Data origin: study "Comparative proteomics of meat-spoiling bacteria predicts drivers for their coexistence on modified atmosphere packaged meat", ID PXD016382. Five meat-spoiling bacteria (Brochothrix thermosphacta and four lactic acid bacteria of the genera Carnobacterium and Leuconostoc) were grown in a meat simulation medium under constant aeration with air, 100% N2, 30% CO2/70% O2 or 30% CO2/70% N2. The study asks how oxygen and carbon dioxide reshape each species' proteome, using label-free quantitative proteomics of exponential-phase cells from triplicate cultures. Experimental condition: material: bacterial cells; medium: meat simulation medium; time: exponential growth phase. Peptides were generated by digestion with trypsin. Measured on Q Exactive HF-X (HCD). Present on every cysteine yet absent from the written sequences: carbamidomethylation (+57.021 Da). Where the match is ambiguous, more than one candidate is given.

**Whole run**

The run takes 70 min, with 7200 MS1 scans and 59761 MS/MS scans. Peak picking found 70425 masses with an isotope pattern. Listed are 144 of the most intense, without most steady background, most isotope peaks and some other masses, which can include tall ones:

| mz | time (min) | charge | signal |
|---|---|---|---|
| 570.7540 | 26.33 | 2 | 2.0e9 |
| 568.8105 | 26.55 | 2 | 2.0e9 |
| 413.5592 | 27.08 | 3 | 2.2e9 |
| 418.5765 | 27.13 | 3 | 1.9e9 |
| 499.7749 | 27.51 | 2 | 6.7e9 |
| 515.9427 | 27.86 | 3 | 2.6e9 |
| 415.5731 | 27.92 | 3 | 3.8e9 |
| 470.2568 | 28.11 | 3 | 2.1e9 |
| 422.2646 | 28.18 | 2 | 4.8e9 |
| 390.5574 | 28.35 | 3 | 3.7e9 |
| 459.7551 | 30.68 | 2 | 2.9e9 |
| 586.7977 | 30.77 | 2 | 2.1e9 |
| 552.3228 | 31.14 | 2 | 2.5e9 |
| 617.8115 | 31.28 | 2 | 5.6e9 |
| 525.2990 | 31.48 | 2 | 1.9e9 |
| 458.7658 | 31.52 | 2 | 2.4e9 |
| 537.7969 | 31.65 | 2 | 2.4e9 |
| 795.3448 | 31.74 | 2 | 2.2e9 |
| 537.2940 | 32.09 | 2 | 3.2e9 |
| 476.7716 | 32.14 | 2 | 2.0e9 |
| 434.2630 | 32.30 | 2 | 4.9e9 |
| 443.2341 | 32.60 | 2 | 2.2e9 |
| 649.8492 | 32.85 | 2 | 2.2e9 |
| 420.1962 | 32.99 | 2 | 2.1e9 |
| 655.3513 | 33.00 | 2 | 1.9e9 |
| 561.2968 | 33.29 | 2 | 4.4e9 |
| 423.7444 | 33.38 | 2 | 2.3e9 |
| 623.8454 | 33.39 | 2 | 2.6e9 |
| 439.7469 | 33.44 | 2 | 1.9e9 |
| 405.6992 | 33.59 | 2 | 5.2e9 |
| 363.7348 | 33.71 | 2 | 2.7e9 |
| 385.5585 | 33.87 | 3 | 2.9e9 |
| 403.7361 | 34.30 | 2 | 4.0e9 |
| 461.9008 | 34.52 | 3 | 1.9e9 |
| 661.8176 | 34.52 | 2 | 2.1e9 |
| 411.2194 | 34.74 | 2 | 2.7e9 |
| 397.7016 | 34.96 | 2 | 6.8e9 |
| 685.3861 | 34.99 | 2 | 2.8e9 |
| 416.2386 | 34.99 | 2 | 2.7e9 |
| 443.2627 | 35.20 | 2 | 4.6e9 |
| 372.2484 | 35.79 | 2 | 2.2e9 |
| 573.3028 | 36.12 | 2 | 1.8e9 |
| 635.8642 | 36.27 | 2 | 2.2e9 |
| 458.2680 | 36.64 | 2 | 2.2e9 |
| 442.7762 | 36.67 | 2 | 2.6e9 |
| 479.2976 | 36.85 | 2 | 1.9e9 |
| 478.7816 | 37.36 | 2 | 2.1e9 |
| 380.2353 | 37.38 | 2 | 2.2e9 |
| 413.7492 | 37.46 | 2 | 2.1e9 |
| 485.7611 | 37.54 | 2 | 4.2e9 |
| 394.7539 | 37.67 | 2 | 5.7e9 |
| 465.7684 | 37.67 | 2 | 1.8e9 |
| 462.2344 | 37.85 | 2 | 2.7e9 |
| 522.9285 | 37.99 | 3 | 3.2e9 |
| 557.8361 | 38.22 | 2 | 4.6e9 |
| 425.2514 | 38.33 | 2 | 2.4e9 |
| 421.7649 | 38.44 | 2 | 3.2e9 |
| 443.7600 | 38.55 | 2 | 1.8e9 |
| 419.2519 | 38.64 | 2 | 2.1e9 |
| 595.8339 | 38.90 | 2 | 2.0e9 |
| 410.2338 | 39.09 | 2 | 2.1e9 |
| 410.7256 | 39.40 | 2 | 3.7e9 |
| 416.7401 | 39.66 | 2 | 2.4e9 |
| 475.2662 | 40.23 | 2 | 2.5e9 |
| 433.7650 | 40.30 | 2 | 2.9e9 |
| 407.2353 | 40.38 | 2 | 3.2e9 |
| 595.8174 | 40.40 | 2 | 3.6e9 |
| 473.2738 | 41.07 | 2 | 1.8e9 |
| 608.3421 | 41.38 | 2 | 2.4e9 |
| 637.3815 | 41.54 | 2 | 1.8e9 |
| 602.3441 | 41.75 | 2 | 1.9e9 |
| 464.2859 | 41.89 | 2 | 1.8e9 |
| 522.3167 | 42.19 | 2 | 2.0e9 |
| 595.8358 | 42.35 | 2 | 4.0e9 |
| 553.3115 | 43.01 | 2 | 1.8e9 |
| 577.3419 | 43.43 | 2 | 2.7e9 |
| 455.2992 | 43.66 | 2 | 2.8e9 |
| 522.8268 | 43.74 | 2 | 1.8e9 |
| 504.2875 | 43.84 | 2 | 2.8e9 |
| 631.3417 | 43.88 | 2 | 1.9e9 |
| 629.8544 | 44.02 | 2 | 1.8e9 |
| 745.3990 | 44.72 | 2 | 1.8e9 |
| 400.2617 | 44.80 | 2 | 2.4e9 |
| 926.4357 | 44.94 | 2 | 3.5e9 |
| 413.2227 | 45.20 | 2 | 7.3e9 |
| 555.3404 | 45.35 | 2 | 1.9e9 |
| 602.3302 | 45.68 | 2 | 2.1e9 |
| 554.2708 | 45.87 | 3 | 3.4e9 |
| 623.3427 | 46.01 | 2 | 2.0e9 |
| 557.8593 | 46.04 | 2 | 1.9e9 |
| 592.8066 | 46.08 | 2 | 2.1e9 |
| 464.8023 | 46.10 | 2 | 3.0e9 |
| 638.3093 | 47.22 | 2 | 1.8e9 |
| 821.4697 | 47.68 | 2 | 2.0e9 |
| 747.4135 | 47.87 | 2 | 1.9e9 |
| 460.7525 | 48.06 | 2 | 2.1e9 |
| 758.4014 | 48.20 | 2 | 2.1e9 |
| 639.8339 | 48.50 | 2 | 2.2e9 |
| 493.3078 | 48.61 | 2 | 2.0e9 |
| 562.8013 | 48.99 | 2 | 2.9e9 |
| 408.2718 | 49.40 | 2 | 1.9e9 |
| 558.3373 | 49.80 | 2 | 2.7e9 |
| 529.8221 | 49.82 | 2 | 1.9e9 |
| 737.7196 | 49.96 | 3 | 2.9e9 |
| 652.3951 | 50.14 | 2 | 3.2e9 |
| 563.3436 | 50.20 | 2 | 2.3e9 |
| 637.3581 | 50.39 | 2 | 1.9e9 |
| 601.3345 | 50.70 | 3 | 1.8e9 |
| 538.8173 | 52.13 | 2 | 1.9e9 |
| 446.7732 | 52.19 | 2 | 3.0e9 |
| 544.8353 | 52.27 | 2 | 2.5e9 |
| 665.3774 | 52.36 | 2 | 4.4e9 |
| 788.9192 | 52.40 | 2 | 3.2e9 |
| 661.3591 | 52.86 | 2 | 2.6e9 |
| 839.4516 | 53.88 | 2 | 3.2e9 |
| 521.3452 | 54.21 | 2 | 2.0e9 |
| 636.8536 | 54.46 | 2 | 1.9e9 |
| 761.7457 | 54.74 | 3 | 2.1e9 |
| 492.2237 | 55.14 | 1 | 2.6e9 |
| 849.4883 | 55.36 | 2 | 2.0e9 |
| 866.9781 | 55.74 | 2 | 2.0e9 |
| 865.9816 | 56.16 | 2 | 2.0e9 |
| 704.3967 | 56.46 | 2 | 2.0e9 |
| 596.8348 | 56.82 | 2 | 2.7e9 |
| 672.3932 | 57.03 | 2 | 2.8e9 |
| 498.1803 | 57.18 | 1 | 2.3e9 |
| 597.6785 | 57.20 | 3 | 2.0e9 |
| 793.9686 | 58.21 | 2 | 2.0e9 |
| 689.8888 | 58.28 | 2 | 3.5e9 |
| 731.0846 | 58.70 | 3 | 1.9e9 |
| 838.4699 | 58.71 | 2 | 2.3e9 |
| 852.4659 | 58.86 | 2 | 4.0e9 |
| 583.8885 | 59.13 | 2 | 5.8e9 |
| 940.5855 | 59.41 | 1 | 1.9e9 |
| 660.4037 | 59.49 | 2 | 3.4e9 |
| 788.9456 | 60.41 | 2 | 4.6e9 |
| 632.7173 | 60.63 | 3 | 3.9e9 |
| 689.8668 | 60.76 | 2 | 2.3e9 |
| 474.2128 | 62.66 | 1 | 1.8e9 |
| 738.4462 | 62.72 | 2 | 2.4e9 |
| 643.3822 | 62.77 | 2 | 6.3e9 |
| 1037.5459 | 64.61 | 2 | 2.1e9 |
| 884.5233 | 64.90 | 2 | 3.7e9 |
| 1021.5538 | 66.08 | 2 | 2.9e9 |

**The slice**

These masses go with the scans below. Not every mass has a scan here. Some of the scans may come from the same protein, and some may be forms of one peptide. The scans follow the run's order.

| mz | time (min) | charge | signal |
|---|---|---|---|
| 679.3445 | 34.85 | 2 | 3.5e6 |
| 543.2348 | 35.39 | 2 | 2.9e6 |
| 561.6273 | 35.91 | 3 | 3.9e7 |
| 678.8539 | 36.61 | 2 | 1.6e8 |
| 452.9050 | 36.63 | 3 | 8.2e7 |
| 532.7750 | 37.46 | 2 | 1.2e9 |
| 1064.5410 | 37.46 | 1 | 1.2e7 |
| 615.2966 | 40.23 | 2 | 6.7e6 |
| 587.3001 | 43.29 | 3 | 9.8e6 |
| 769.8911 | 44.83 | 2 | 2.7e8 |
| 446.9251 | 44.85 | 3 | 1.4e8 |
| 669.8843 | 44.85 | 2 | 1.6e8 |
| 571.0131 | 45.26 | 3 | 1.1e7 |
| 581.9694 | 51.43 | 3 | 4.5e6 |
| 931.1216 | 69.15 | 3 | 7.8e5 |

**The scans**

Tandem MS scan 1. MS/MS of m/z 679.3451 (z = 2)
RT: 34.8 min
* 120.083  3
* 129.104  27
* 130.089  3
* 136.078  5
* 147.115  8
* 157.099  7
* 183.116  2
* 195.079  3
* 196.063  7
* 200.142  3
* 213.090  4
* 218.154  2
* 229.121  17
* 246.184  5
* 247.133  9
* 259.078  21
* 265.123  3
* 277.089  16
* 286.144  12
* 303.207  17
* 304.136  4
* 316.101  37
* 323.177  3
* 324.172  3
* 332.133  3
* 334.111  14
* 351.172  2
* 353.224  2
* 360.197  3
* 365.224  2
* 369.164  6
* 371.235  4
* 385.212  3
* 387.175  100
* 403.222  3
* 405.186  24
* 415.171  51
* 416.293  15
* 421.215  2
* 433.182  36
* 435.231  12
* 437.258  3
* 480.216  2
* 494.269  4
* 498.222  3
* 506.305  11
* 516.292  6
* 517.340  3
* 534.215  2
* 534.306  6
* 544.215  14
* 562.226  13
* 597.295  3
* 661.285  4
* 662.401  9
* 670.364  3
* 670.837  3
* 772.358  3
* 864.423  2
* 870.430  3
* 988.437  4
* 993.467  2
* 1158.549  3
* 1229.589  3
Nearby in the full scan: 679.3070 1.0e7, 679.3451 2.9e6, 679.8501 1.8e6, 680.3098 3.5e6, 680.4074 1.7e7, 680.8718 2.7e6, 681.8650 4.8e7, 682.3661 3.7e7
Potential peptides:
- KAGITDYN[Deamidated]EFAK (strong)
Ion assignments:
y(1) +K: 147.115
y(2) +A: 218.154
y(3) +F: 365.224
y(4) +E: 494.269
y(6) +YN[Deamidated]: 772.358
y(8) +TD: 988.437
y(10) +GI: 1158.549
y(11) +A: 1229.589
b(2) +KA: 200.142
b(8): 864.423
b(9) +E: 993.467
y(1)-H2O: 129.104
y(1)-NH3: 130.089
b(2)-NH3: 183.116
b(4)-NH3: 353.224
parent-NH3^2: 670.837
F immonium: 120.083
Y immonium: 136.078

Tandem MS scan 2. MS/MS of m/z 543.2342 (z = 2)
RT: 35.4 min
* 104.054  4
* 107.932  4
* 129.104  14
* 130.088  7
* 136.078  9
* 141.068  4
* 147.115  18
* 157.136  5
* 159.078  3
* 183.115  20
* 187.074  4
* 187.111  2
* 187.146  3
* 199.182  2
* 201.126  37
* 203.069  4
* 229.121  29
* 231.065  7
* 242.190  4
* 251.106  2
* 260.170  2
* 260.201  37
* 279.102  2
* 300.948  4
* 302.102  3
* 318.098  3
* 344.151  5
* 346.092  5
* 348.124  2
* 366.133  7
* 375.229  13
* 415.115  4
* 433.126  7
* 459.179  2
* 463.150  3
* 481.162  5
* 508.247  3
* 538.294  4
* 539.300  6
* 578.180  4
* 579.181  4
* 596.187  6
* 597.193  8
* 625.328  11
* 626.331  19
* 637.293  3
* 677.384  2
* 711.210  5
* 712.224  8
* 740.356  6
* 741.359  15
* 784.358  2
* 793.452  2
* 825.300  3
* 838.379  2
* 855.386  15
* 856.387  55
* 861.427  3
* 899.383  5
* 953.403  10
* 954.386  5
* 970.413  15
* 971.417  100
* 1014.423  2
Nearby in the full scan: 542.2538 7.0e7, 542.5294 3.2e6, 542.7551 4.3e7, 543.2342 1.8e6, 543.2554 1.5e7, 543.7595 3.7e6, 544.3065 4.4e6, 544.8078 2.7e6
Potential peptides:
- ADDFETMEK (strong)
Ion assignments:
y(1) +K: 147.115
y(4) +TME: 508.247
y(5) +E: 637.293
y(6) +F: 784.358
y(7) +D: 899.383
y(8) +D: 1014.423
b(2) +AD: 187.074
b(3) +D: 302.102
y(1)-H2O: 129.104
y(1)-NH3: 130.088
a(2): 159.078
M immonium: 104.054

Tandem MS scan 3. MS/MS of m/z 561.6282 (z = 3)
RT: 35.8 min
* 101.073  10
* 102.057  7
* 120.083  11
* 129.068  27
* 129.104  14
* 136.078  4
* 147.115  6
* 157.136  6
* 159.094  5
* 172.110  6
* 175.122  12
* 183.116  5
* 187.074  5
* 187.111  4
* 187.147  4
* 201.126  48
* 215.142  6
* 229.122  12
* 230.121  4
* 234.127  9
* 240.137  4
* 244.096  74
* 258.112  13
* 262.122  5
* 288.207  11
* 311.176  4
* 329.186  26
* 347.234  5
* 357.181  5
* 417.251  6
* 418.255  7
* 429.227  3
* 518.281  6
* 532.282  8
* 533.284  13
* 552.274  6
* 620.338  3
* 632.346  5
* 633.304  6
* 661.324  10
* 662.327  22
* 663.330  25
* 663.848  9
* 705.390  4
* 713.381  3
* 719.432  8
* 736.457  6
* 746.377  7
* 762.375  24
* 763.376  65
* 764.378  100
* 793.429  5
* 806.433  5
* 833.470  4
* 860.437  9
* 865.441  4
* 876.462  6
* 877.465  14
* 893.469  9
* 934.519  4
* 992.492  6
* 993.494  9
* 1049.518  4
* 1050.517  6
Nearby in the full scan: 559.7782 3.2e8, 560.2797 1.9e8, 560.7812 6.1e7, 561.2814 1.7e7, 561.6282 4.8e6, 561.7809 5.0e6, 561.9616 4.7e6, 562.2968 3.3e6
Potential peptides:
- AGEVSGFTTNPSLM[Oxidation]KK (strong)
Ion assignments:
y(1) +K: 147.115
y(7): 833.470
y(8) +T: 934.519
y(9)^2 +T: 518.281
y(11)^2 +GF: 620.338
y(12)^2 +S: 663.848
y(13)^2 +V: 713.381
b(2) +AG: 129.068
b(3) +E: 258.112
b(4) +V: 357.181
y(1)-H2O: 129.104
a(2): 101.073
a(3): 230.121
a(4): 329.186
E immonium: 102.057
F immonium: 120.083

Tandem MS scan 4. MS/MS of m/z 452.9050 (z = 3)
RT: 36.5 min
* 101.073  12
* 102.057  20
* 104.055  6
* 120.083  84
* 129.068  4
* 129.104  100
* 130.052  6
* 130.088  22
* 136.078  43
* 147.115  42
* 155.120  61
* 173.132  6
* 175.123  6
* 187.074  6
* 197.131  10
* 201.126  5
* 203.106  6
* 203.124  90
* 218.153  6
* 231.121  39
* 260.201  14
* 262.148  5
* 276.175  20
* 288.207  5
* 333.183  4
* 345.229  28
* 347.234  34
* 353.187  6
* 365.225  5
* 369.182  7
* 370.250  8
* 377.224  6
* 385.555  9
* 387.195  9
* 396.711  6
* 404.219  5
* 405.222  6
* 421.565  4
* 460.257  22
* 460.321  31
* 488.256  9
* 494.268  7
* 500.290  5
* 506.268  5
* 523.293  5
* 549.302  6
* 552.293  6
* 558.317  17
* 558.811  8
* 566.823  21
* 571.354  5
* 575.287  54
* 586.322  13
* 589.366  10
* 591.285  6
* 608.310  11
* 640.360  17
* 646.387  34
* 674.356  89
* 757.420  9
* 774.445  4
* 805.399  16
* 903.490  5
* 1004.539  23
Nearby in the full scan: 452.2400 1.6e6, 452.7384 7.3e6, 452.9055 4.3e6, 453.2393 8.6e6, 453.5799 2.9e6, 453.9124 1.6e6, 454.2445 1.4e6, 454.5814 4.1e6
Compared with scan 1, this peptide measures about 0.98 Da lighter. Recurring here: that scan's y(1), y(2), y(3) and y(4).
Potential peptides:
- KAGITDYNEFAK (very strong)
Ion assignments:
y(1) +K: 147.115
y(2) +A: 218.153
y(3) +F: 365.225
y(4) +E: 494.268
y(5) +N: 608.310
b(4): 370.250
b(6) +TD: 586.322
y(1)-H2O: 129.104
y(1)-NH3: 130.088
y(2)-NH3: 201.126
y(5)-NH3: 591.285
int(GITD): 387.195
E immonium: 102.057
F immonium: 120.083
Y immonium: 136.078

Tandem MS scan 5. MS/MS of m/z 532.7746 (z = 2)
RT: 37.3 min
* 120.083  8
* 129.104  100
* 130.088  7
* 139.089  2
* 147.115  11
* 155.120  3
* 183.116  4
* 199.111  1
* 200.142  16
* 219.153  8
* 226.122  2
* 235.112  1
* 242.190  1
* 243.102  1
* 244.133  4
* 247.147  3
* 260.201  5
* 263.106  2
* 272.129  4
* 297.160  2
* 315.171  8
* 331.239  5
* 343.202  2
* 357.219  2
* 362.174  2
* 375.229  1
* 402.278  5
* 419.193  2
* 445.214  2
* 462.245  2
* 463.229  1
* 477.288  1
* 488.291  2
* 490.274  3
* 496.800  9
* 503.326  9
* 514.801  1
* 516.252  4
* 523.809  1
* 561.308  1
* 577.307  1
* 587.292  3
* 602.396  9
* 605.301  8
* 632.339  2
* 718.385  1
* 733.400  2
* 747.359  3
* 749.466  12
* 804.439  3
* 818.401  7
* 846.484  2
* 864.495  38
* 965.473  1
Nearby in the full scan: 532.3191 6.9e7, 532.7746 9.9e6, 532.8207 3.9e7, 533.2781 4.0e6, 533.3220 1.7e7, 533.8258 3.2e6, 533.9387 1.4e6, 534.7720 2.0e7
Potential peptides:
- VFADGAELDK (very strong)
Ion assignments:
y(1) +K: 147.115
y(3) +LD: 375.229
y(6) +GAE: 632.339
y(7) +D: 747.359
y(8) +A: 818.401
y(9) +F: 965.473
b(2) +VF: 247.147
y(1)-H2O: 129.104
y(1)-NH3: 130.088
y(2)-H2O: 244.133
y(3)-H2O: 357.219
a(2): 219.153
F immonium: 120.083
Likely also present: AKDFVTAAIK (2+, m/z 532.32): b(2) 200.142, y(2) 260.201, b(3) 315.171, y(3) 331.239, y(4) 402.278, b(4) 462.245, y(5) 503.326, b(5) 561.308, y(6) 602.396, b(7) 733.400, y(7) 749.466, b(8) 804.439, y(8) 864.495

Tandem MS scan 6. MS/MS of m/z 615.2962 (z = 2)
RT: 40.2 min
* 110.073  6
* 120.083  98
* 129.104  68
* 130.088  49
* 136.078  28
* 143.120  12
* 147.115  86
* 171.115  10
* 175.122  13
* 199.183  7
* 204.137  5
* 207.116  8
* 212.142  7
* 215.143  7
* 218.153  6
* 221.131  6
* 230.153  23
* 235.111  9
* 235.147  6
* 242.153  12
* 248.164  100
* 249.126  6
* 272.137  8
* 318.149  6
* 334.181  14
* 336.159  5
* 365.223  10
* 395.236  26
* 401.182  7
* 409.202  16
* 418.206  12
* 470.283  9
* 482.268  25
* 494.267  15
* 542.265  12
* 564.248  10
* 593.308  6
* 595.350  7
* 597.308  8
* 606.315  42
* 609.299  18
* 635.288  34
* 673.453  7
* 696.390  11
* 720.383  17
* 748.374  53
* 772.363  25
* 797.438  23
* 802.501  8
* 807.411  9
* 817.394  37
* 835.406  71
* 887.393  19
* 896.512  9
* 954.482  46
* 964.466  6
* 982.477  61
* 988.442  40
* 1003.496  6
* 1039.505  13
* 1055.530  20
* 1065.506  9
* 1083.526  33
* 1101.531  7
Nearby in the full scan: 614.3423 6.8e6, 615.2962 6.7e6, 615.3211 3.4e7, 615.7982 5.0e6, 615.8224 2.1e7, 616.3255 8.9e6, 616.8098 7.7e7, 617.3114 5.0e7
Relative to scan 1, the neutral mass is about 128.10 Da lighter. Shared peaks include scan 1's y(1), y(2), y(3), y(4), y(6) and y(8).
Potential peptides:
- AGITDYN[Deamidated]EFAK (very strong)
Ion assignments:
y(1) +K: 147.115
y(2) +A: 218.153
y(3) +F: 365.223
y(4) +E: 494.267
y(5) +N[Deamidated]: 609.299
y(6) +Y: 772.363
y(7) +D: 887.393
y(8) +T: 988.442
y(9) +I: 1101.531
b(3) +AGI: 242.153
y(1)-H2O: 129.104
y(1)-NH3: 130.088
y(9)-H2O: 1083.526
y(9)-H2O^2: 542.265
F immonium: 120.083
Y immonium: 136.078

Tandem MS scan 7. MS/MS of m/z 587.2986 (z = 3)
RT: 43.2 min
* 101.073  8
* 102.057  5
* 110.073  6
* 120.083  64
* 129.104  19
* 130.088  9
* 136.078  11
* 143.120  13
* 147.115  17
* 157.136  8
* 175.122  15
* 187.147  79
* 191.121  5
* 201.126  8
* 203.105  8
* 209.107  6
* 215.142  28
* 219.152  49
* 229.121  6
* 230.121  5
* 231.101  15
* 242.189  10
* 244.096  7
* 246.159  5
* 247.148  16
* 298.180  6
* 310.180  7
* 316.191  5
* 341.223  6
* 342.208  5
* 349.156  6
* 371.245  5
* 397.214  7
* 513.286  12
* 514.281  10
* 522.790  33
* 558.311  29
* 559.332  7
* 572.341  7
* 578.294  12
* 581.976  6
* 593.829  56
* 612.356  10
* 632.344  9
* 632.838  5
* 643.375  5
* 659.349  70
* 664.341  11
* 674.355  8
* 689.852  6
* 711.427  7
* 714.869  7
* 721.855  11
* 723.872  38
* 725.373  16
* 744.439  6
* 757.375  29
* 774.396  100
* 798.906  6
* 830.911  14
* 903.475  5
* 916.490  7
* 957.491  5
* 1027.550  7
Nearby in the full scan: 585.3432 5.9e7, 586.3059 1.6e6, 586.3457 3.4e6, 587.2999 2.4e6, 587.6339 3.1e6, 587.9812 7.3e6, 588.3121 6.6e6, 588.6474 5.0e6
Potential peptides:
- VFADGAELDKM[Oxidation]VASYK (strong)
Ion assignments:
y(1) +K: 147.115
y(2) +Y: 310.180
y(3) +S: 397.214
y(8): 957.491
y(12)^2: 664.341
y(13)^2 +D: 721.855
y(14)^2 +A: 757.375
y(15)^2 +F: 830.911
b(2) +VF: 247.148
y(1)-H2O: 129.104
y(1)-NH3: 130.088
y(12)-CH4SO^2: 632.344
y(13)-CH4SO^2: 689.852
y(14)-CH4SO^2: 725.373
y(15)-CH4SO^2: 798.906
a(2): 219.152
int(ADG): 244.096
E immonium: 102.057
F immonium: 120.083
Y immonium: 136.078

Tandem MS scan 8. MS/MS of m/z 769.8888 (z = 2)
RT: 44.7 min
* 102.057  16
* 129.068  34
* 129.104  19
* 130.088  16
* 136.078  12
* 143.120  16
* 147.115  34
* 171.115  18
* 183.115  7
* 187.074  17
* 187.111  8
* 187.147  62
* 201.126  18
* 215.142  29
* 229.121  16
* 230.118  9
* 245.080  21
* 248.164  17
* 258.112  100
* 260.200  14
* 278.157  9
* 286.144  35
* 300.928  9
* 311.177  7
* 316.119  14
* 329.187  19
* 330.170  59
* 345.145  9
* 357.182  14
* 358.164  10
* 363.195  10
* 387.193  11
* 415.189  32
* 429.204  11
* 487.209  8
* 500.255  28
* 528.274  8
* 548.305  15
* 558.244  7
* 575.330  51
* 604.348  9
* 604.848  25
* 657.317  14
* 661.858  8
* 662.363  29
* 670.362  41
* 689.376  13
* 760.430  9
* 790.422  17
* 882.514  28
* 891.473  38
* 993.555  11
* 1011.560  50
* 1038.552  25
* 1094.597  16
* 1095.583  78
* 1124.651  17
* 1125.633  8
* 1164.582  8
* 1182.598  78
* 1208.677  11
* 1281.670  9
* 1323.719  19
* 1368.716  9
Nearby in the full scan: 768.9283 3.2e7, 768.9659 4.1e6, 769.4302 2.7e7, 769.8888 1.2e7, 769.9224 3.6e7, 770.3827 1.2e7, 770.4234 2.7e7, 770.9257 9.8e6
Compared with scan 3, the neutral mass is about 144.10 Da lighter. Shared peaks include scan 3's b(2), b(3), b(4) and y(1). Shifted by that mass: scan 3's y(7) to 689.376 (y(6) here), y(8) to 790.422 (y(7) here).
Potential peptides:
- AGEVSGFTTNPSLMK (very strong)
Ion assignments:
y(1) +K: 147.115
y(2) +M: 278.157
y(5) +PSL: 575.330
y(6) +N: 689.376
y(7) +T: 790.422
y(8) +T: 891.473
y(9) +F: 1038.552
y(11) +SG: 1182.598
y(12) +V: 1281.670
b(2) +AG: 129.068
b(3) +E: 258.112
b(4) +V: 357.182
y(1)-H2O: 129.104
y(1)-NH3: 130.088
y(11)-H2O: 1164.582
a(3): 230.118
a(4): 329.187
E immonium: 102.057
Likely also present: VADEIEIVGIHDTK (2+, m/z 769.92): b(2) 171.115, y(2) 248.164, b(3) 286.144, y(3) 363.195, b(4) 415.189, y(4) 500.255, b(5) 528.274, b(6) 657.317, y(6) 670.362, y(8) 882.514, y(9) 1011.560, y(10) 1124.651, y(12) 1368.716

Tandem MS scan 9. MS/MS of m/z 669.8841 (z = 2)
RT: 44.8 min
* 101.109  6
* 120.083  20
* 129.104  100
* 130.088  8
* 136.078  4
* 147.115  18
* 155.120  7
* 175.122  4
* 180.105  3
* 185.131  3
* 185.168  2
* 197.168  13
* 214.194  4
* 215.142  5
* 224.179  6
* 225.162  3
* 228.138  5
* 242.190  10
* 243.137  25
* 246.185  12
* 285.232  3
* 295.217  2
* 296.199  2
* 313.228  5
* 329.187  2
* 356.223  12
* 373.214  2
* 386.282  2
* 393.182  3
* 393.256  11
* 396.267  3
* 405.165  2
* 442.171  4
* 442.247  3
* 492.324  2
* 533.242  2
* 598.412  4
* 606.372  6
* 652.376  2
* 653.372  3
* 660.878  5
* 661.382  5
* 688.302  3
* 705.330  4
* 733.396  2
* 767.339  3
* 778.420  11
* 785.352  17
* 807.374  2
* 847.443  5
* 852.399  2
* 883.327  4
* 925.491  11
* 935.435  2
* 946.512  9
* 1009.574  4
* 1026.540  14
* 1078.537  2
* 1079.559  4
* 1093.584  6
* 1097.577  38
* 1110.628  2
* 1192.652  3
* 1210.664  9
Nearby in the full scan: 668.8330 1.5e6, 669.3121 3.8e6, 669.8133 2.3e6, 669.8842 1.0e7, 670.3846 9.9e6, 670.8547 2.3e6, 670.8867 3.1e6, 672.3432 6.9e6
Potential peptides:
- KIATFGDNVFVK (very strong)
Ion assignments:
y(1) +K: 147.115
y(2) +V: 246.185
y(3) +F: 393.256
y(4) +V: 492.324
y(5) +N: 606.372
y(7) +GD: 778.420
y(8) +F: 925.491
y(9) +T: 1026.540
y(10) +A: 1097.577
y(11) +I: 1210.664
b(2) +KI: 242.190
b(3) +A: 313.228
b(7): 733.396
b(8) +N: 847.443
b(9) +V: 946.512
b(10) +F: 1093.584
b(11) +V: 1192.652
y(1)-H2O: 129.104
y(1)-NH3: 130.088
y(10)-H2O: 1079.559
b(2)-H2O: 224.179
b(2)-NH3: 225.162
b(3)-H2O: 295.217
b(3)-NH3: 296.199
b(4)-H2O: 396.267
a(1): 101.109
a(2): 214.194
a(3): 285.232
parent-H2O^2: 660.878
int(IA): 185.131
F immonium: 120.083
parent-H2O^2 isotope: 661.382

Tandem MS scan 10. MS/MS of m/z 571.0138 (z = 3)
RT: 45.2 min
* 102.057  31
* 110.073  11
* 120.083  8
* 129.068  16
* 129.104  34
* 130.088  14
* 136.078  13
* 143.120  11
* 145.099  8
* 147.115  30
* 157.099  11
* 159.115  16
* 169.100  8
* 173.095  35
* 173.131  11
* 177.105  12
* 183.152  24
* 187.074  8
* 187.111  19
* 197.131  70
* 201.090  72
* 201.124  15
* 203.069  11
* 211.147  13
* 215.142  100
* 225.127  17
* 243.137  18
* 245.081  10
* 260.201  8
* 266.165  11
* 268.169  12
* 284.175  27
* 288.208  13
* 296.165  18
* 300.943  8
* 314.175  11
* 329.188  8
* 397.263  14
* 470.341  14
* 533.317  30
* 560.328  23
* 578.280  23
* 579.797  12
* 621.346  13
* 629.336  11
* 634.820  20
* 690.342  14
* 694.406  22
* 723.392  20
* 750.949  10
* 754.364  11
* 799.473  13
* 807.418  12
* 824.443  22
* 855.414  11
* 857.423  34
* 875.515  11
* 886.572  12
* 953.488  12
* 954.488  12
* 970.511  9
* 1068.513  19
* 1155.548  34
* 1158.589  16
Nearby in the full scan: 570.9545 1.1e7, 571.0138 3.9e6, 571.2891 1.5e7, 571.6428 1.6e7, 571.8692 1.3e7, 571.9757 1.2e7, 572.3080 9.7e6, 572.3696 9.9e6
Potential peptides:
- IPITNTKGESSIPLIK (strong)
Ion assignments:
y(1) +K: 147.115
y(2) +I: 260.201
y(4) +PL: 470.341
y(13)^2: 694.406
y(14)^2 +I: 750.949
y(15)^2 +P: 799.473
y(15)^3: 533.317
b(2) +IP: 211.147
b(12)^2: 621.346
y(1)-H2O: 129.104
y(1)-NH3: 130.088
a(2): 183.152
E immonium: 102.057
Likely also present: EIAELSDETYYLHK (3+, m/z 570.95): b(2) 243.137, y(2) 284.175, b(3) 314.175, y(3) 397.263, y(4) 560.328, y(5) 723.392, y(6) 824.443, y(7) 953.488, y(8) 1068.513, y(9) 1155.548

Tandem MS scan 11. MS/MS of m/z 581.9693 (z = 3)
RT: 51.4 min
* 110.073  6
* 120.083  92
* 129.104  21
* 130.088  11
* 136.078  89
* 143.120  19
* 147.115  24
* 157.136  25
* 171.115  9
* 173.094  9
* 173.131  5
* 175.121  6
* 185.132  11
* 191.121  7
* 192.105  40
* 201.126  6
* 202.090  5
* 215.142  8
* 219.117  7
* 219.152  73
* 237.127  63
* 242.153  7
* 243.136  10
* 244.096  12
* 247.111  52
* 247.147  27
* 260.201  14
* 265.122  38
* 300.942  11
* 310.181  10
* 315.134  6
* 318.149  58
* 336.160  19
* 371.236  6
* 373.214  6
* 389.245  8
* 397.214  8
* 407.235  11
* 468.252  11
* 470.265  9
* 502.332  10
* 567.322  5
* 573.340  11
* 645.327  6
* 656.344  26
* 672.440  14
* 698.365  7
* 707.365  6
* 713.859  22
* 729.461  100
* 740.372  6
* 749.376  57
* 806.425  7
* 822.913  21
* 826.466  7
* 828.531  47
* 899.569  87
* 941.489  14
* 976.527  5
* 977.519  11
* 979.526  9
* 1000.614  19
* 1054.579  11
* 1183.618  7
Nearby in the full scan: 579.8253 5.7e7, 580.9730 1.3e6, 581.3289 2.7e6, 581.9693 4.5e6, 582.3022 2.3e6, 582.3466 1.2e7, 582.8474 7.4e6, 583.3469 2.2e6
Compared with scan 7, this peptide measures about 15.99 Da lighter. Recurring here: that scan's b(2), y(1), y(2) and y(3). Moved by the same mass, divided by the ion's charge: scan 7's y(8) to 941.489, y(12)^2 to 656.344, y(13)^2 to 713.859, y(14)^2 to 749.376, y(15)^2 to 822.913.
Potential peptides:
- VFADGAELDKMVASYK (very strong)
Ion assignments:
y(1) +K: 147.115
y(2) +Y: 310.181
y(3) +S: 397.214
y(4) +A: 468.252
y(5) +V: 567.322
y(6) +M: 698.365
y(7) +K: 826.466
y(8) +D: 941.489
y(9) +L: 1054.579
y(10) +E: 1183.618
y(12)^2 +GA: 656.344
y(13)^2 +D: 713.859
y(14)^2 +A: 749.376
y(15)^2 +F: 822.913
b(2) +VF: 247.147
y(1)-H2O: 129.104
y(1)-NH3: 130.088
y(14)-H2O^2: 740.372
a(2): 219.152
int(ADG): 244.096
int(ADGA): 315.134
F immonium: 120.083
Y immonium: 136.078
Likely also present: YTAVGGIIELK (2+, m/z 582.35): y(2) 260.201, b(2) 265.122, b(3) 336.160, y(3) 389.245, y(4) 502.332, y(6) 672.440, y(7) 729.461, y(8) 828.531, y(9) 899.569, y(10) 1000.614

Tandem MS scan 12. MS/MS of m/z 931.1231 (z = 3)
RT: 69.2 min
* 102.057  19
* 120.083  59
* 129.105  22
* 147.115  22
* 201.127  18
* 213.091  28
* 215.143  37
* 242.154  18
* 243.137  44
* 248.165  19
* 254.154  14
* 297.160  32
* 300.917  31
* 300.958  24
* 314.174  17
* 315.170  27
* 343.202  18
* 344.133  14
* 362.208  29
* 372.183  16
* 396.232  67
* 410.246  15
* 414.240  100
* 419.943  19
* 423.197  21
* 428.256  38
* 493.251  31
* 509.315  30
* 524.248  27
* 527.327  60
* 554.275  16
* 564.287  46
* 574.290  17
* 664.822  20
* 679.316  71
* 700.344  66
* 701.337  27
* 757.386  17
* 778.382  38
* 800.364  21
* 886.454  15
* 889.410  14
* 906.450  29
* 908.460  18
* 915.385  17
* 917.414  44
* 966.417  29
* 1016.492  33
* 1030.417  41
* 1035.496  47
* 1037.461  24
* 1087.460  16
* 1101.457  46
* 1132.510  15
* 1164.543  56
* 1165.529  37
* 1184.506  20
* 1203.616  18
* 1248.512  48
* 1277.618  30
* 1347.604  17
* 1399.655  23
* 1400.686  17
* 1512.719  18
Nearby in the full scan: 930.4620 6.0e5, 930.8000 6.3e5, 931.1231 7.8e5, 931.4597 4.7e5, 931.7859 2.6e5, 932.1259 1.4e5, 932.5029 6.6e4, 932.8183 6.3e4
Potential peptides:
- AAVTAIPDMPLSFEVFADDFETM[Oxidation]EK with an M+1 precursor (strong)
Ion assignments:
y(1) +K: 147.115
y(3) +M[Oxidation]E: 423.197
y(4) +T: 524.248
y(6) +FE: 800.364
y(7) +D: 915.385
y(8) +D: 1030.417
y(9) +A: 1101.457
y(11) +VF: 1347.604
y(19)^2: 1132.510
b(3) +AAV: 242.154
b(4) +T: 343.202
b(5) +A: 414.240
b(6) +I: 527.327
y(1)-H2O: 129.105
y(8)-CH4SO: 966.417
y(9)-CH4SO: 1037.461
b(5)-H2O: 396.232
b(6)-H2O: 509.315
int(PDM): 344.133
int(PDMPL): 554.275
E immonium: 102.057
F immonium: 120.083

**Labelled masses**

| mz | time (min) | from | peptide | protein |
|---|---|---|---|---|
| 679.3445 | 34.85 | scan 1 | KAGITDYN[Deamidated]EFAK | Putative transaldolase (A0A2X0QHE5) |
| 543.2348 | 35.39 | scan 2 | ADDFETMEK | Putative transaldolase (A0A2X0QHE5) |
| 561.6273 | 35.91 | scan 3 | AGEVSGFTTNPSLM[Oxidation]KK | Putative transaldolase (A0A2X0QHE5) |
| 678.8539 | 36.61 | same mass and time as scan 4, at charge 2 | KAGITDYNEFAK | Putative transaldolase (A0A2X0QHE5) |
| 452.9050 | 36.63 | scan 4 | KAGITDYNEFAK | Putative transaldolase (A0A2X0QHE5) |
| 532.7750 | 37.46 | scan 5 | VFADGAELDK | Putative transaldolase (A0A2X0QHE5) |
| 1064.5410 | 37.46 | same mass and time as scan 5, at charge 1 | VFADGAELDK | Putative transaldolase (A0A2X0QHE5) |
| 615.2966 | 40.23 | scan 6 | AGITDYN[Deamidated]EFAK | Putative transaldolase (A0A2X0QHE5) |
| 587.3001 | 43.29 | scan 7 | VFADGAELDKM[Oxidation]VASYK | Putative transaldolase (A0A2X0QHE5) |
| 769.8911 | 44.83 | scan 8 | AGEVSGFTTNPSLMK | Putative transaldolase (A0A2X0QHE5) |
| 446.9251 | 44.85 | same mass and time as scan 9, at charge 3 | KIATFGDNVFVK | Putative transaldolase (A0A2X0QHE5) |
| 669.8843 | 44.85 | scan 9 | KIATFGDNVFVK | Putative transaldolase (A0A2X0QHE5) |
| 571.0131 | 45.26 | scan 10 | IPITNTKGESSIPLIK | Putative transaldolase (A0A2X0QHE5) |
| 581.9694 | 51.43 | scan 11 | VFADGAELDKMVASYK | Putative transaldolase (A0A2X0QHE5) |
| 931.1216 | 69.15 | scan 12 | AAVTAIPDMPLSFEVFADDFETM[Oxidation]EK with an M+1 precursor | Putative transaldolase (A0A2X0QHE5) |

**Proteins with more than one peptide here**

- Scans 1, 2, 3, 4, 5, 6, 7, 8, 9, 10, 11 and 12: 10 peptides of Putative transaldolase (BTBSAS_120033, A0A2X0QHE5). These scans cover residues 7-74 and 78-105 of its 235 residues.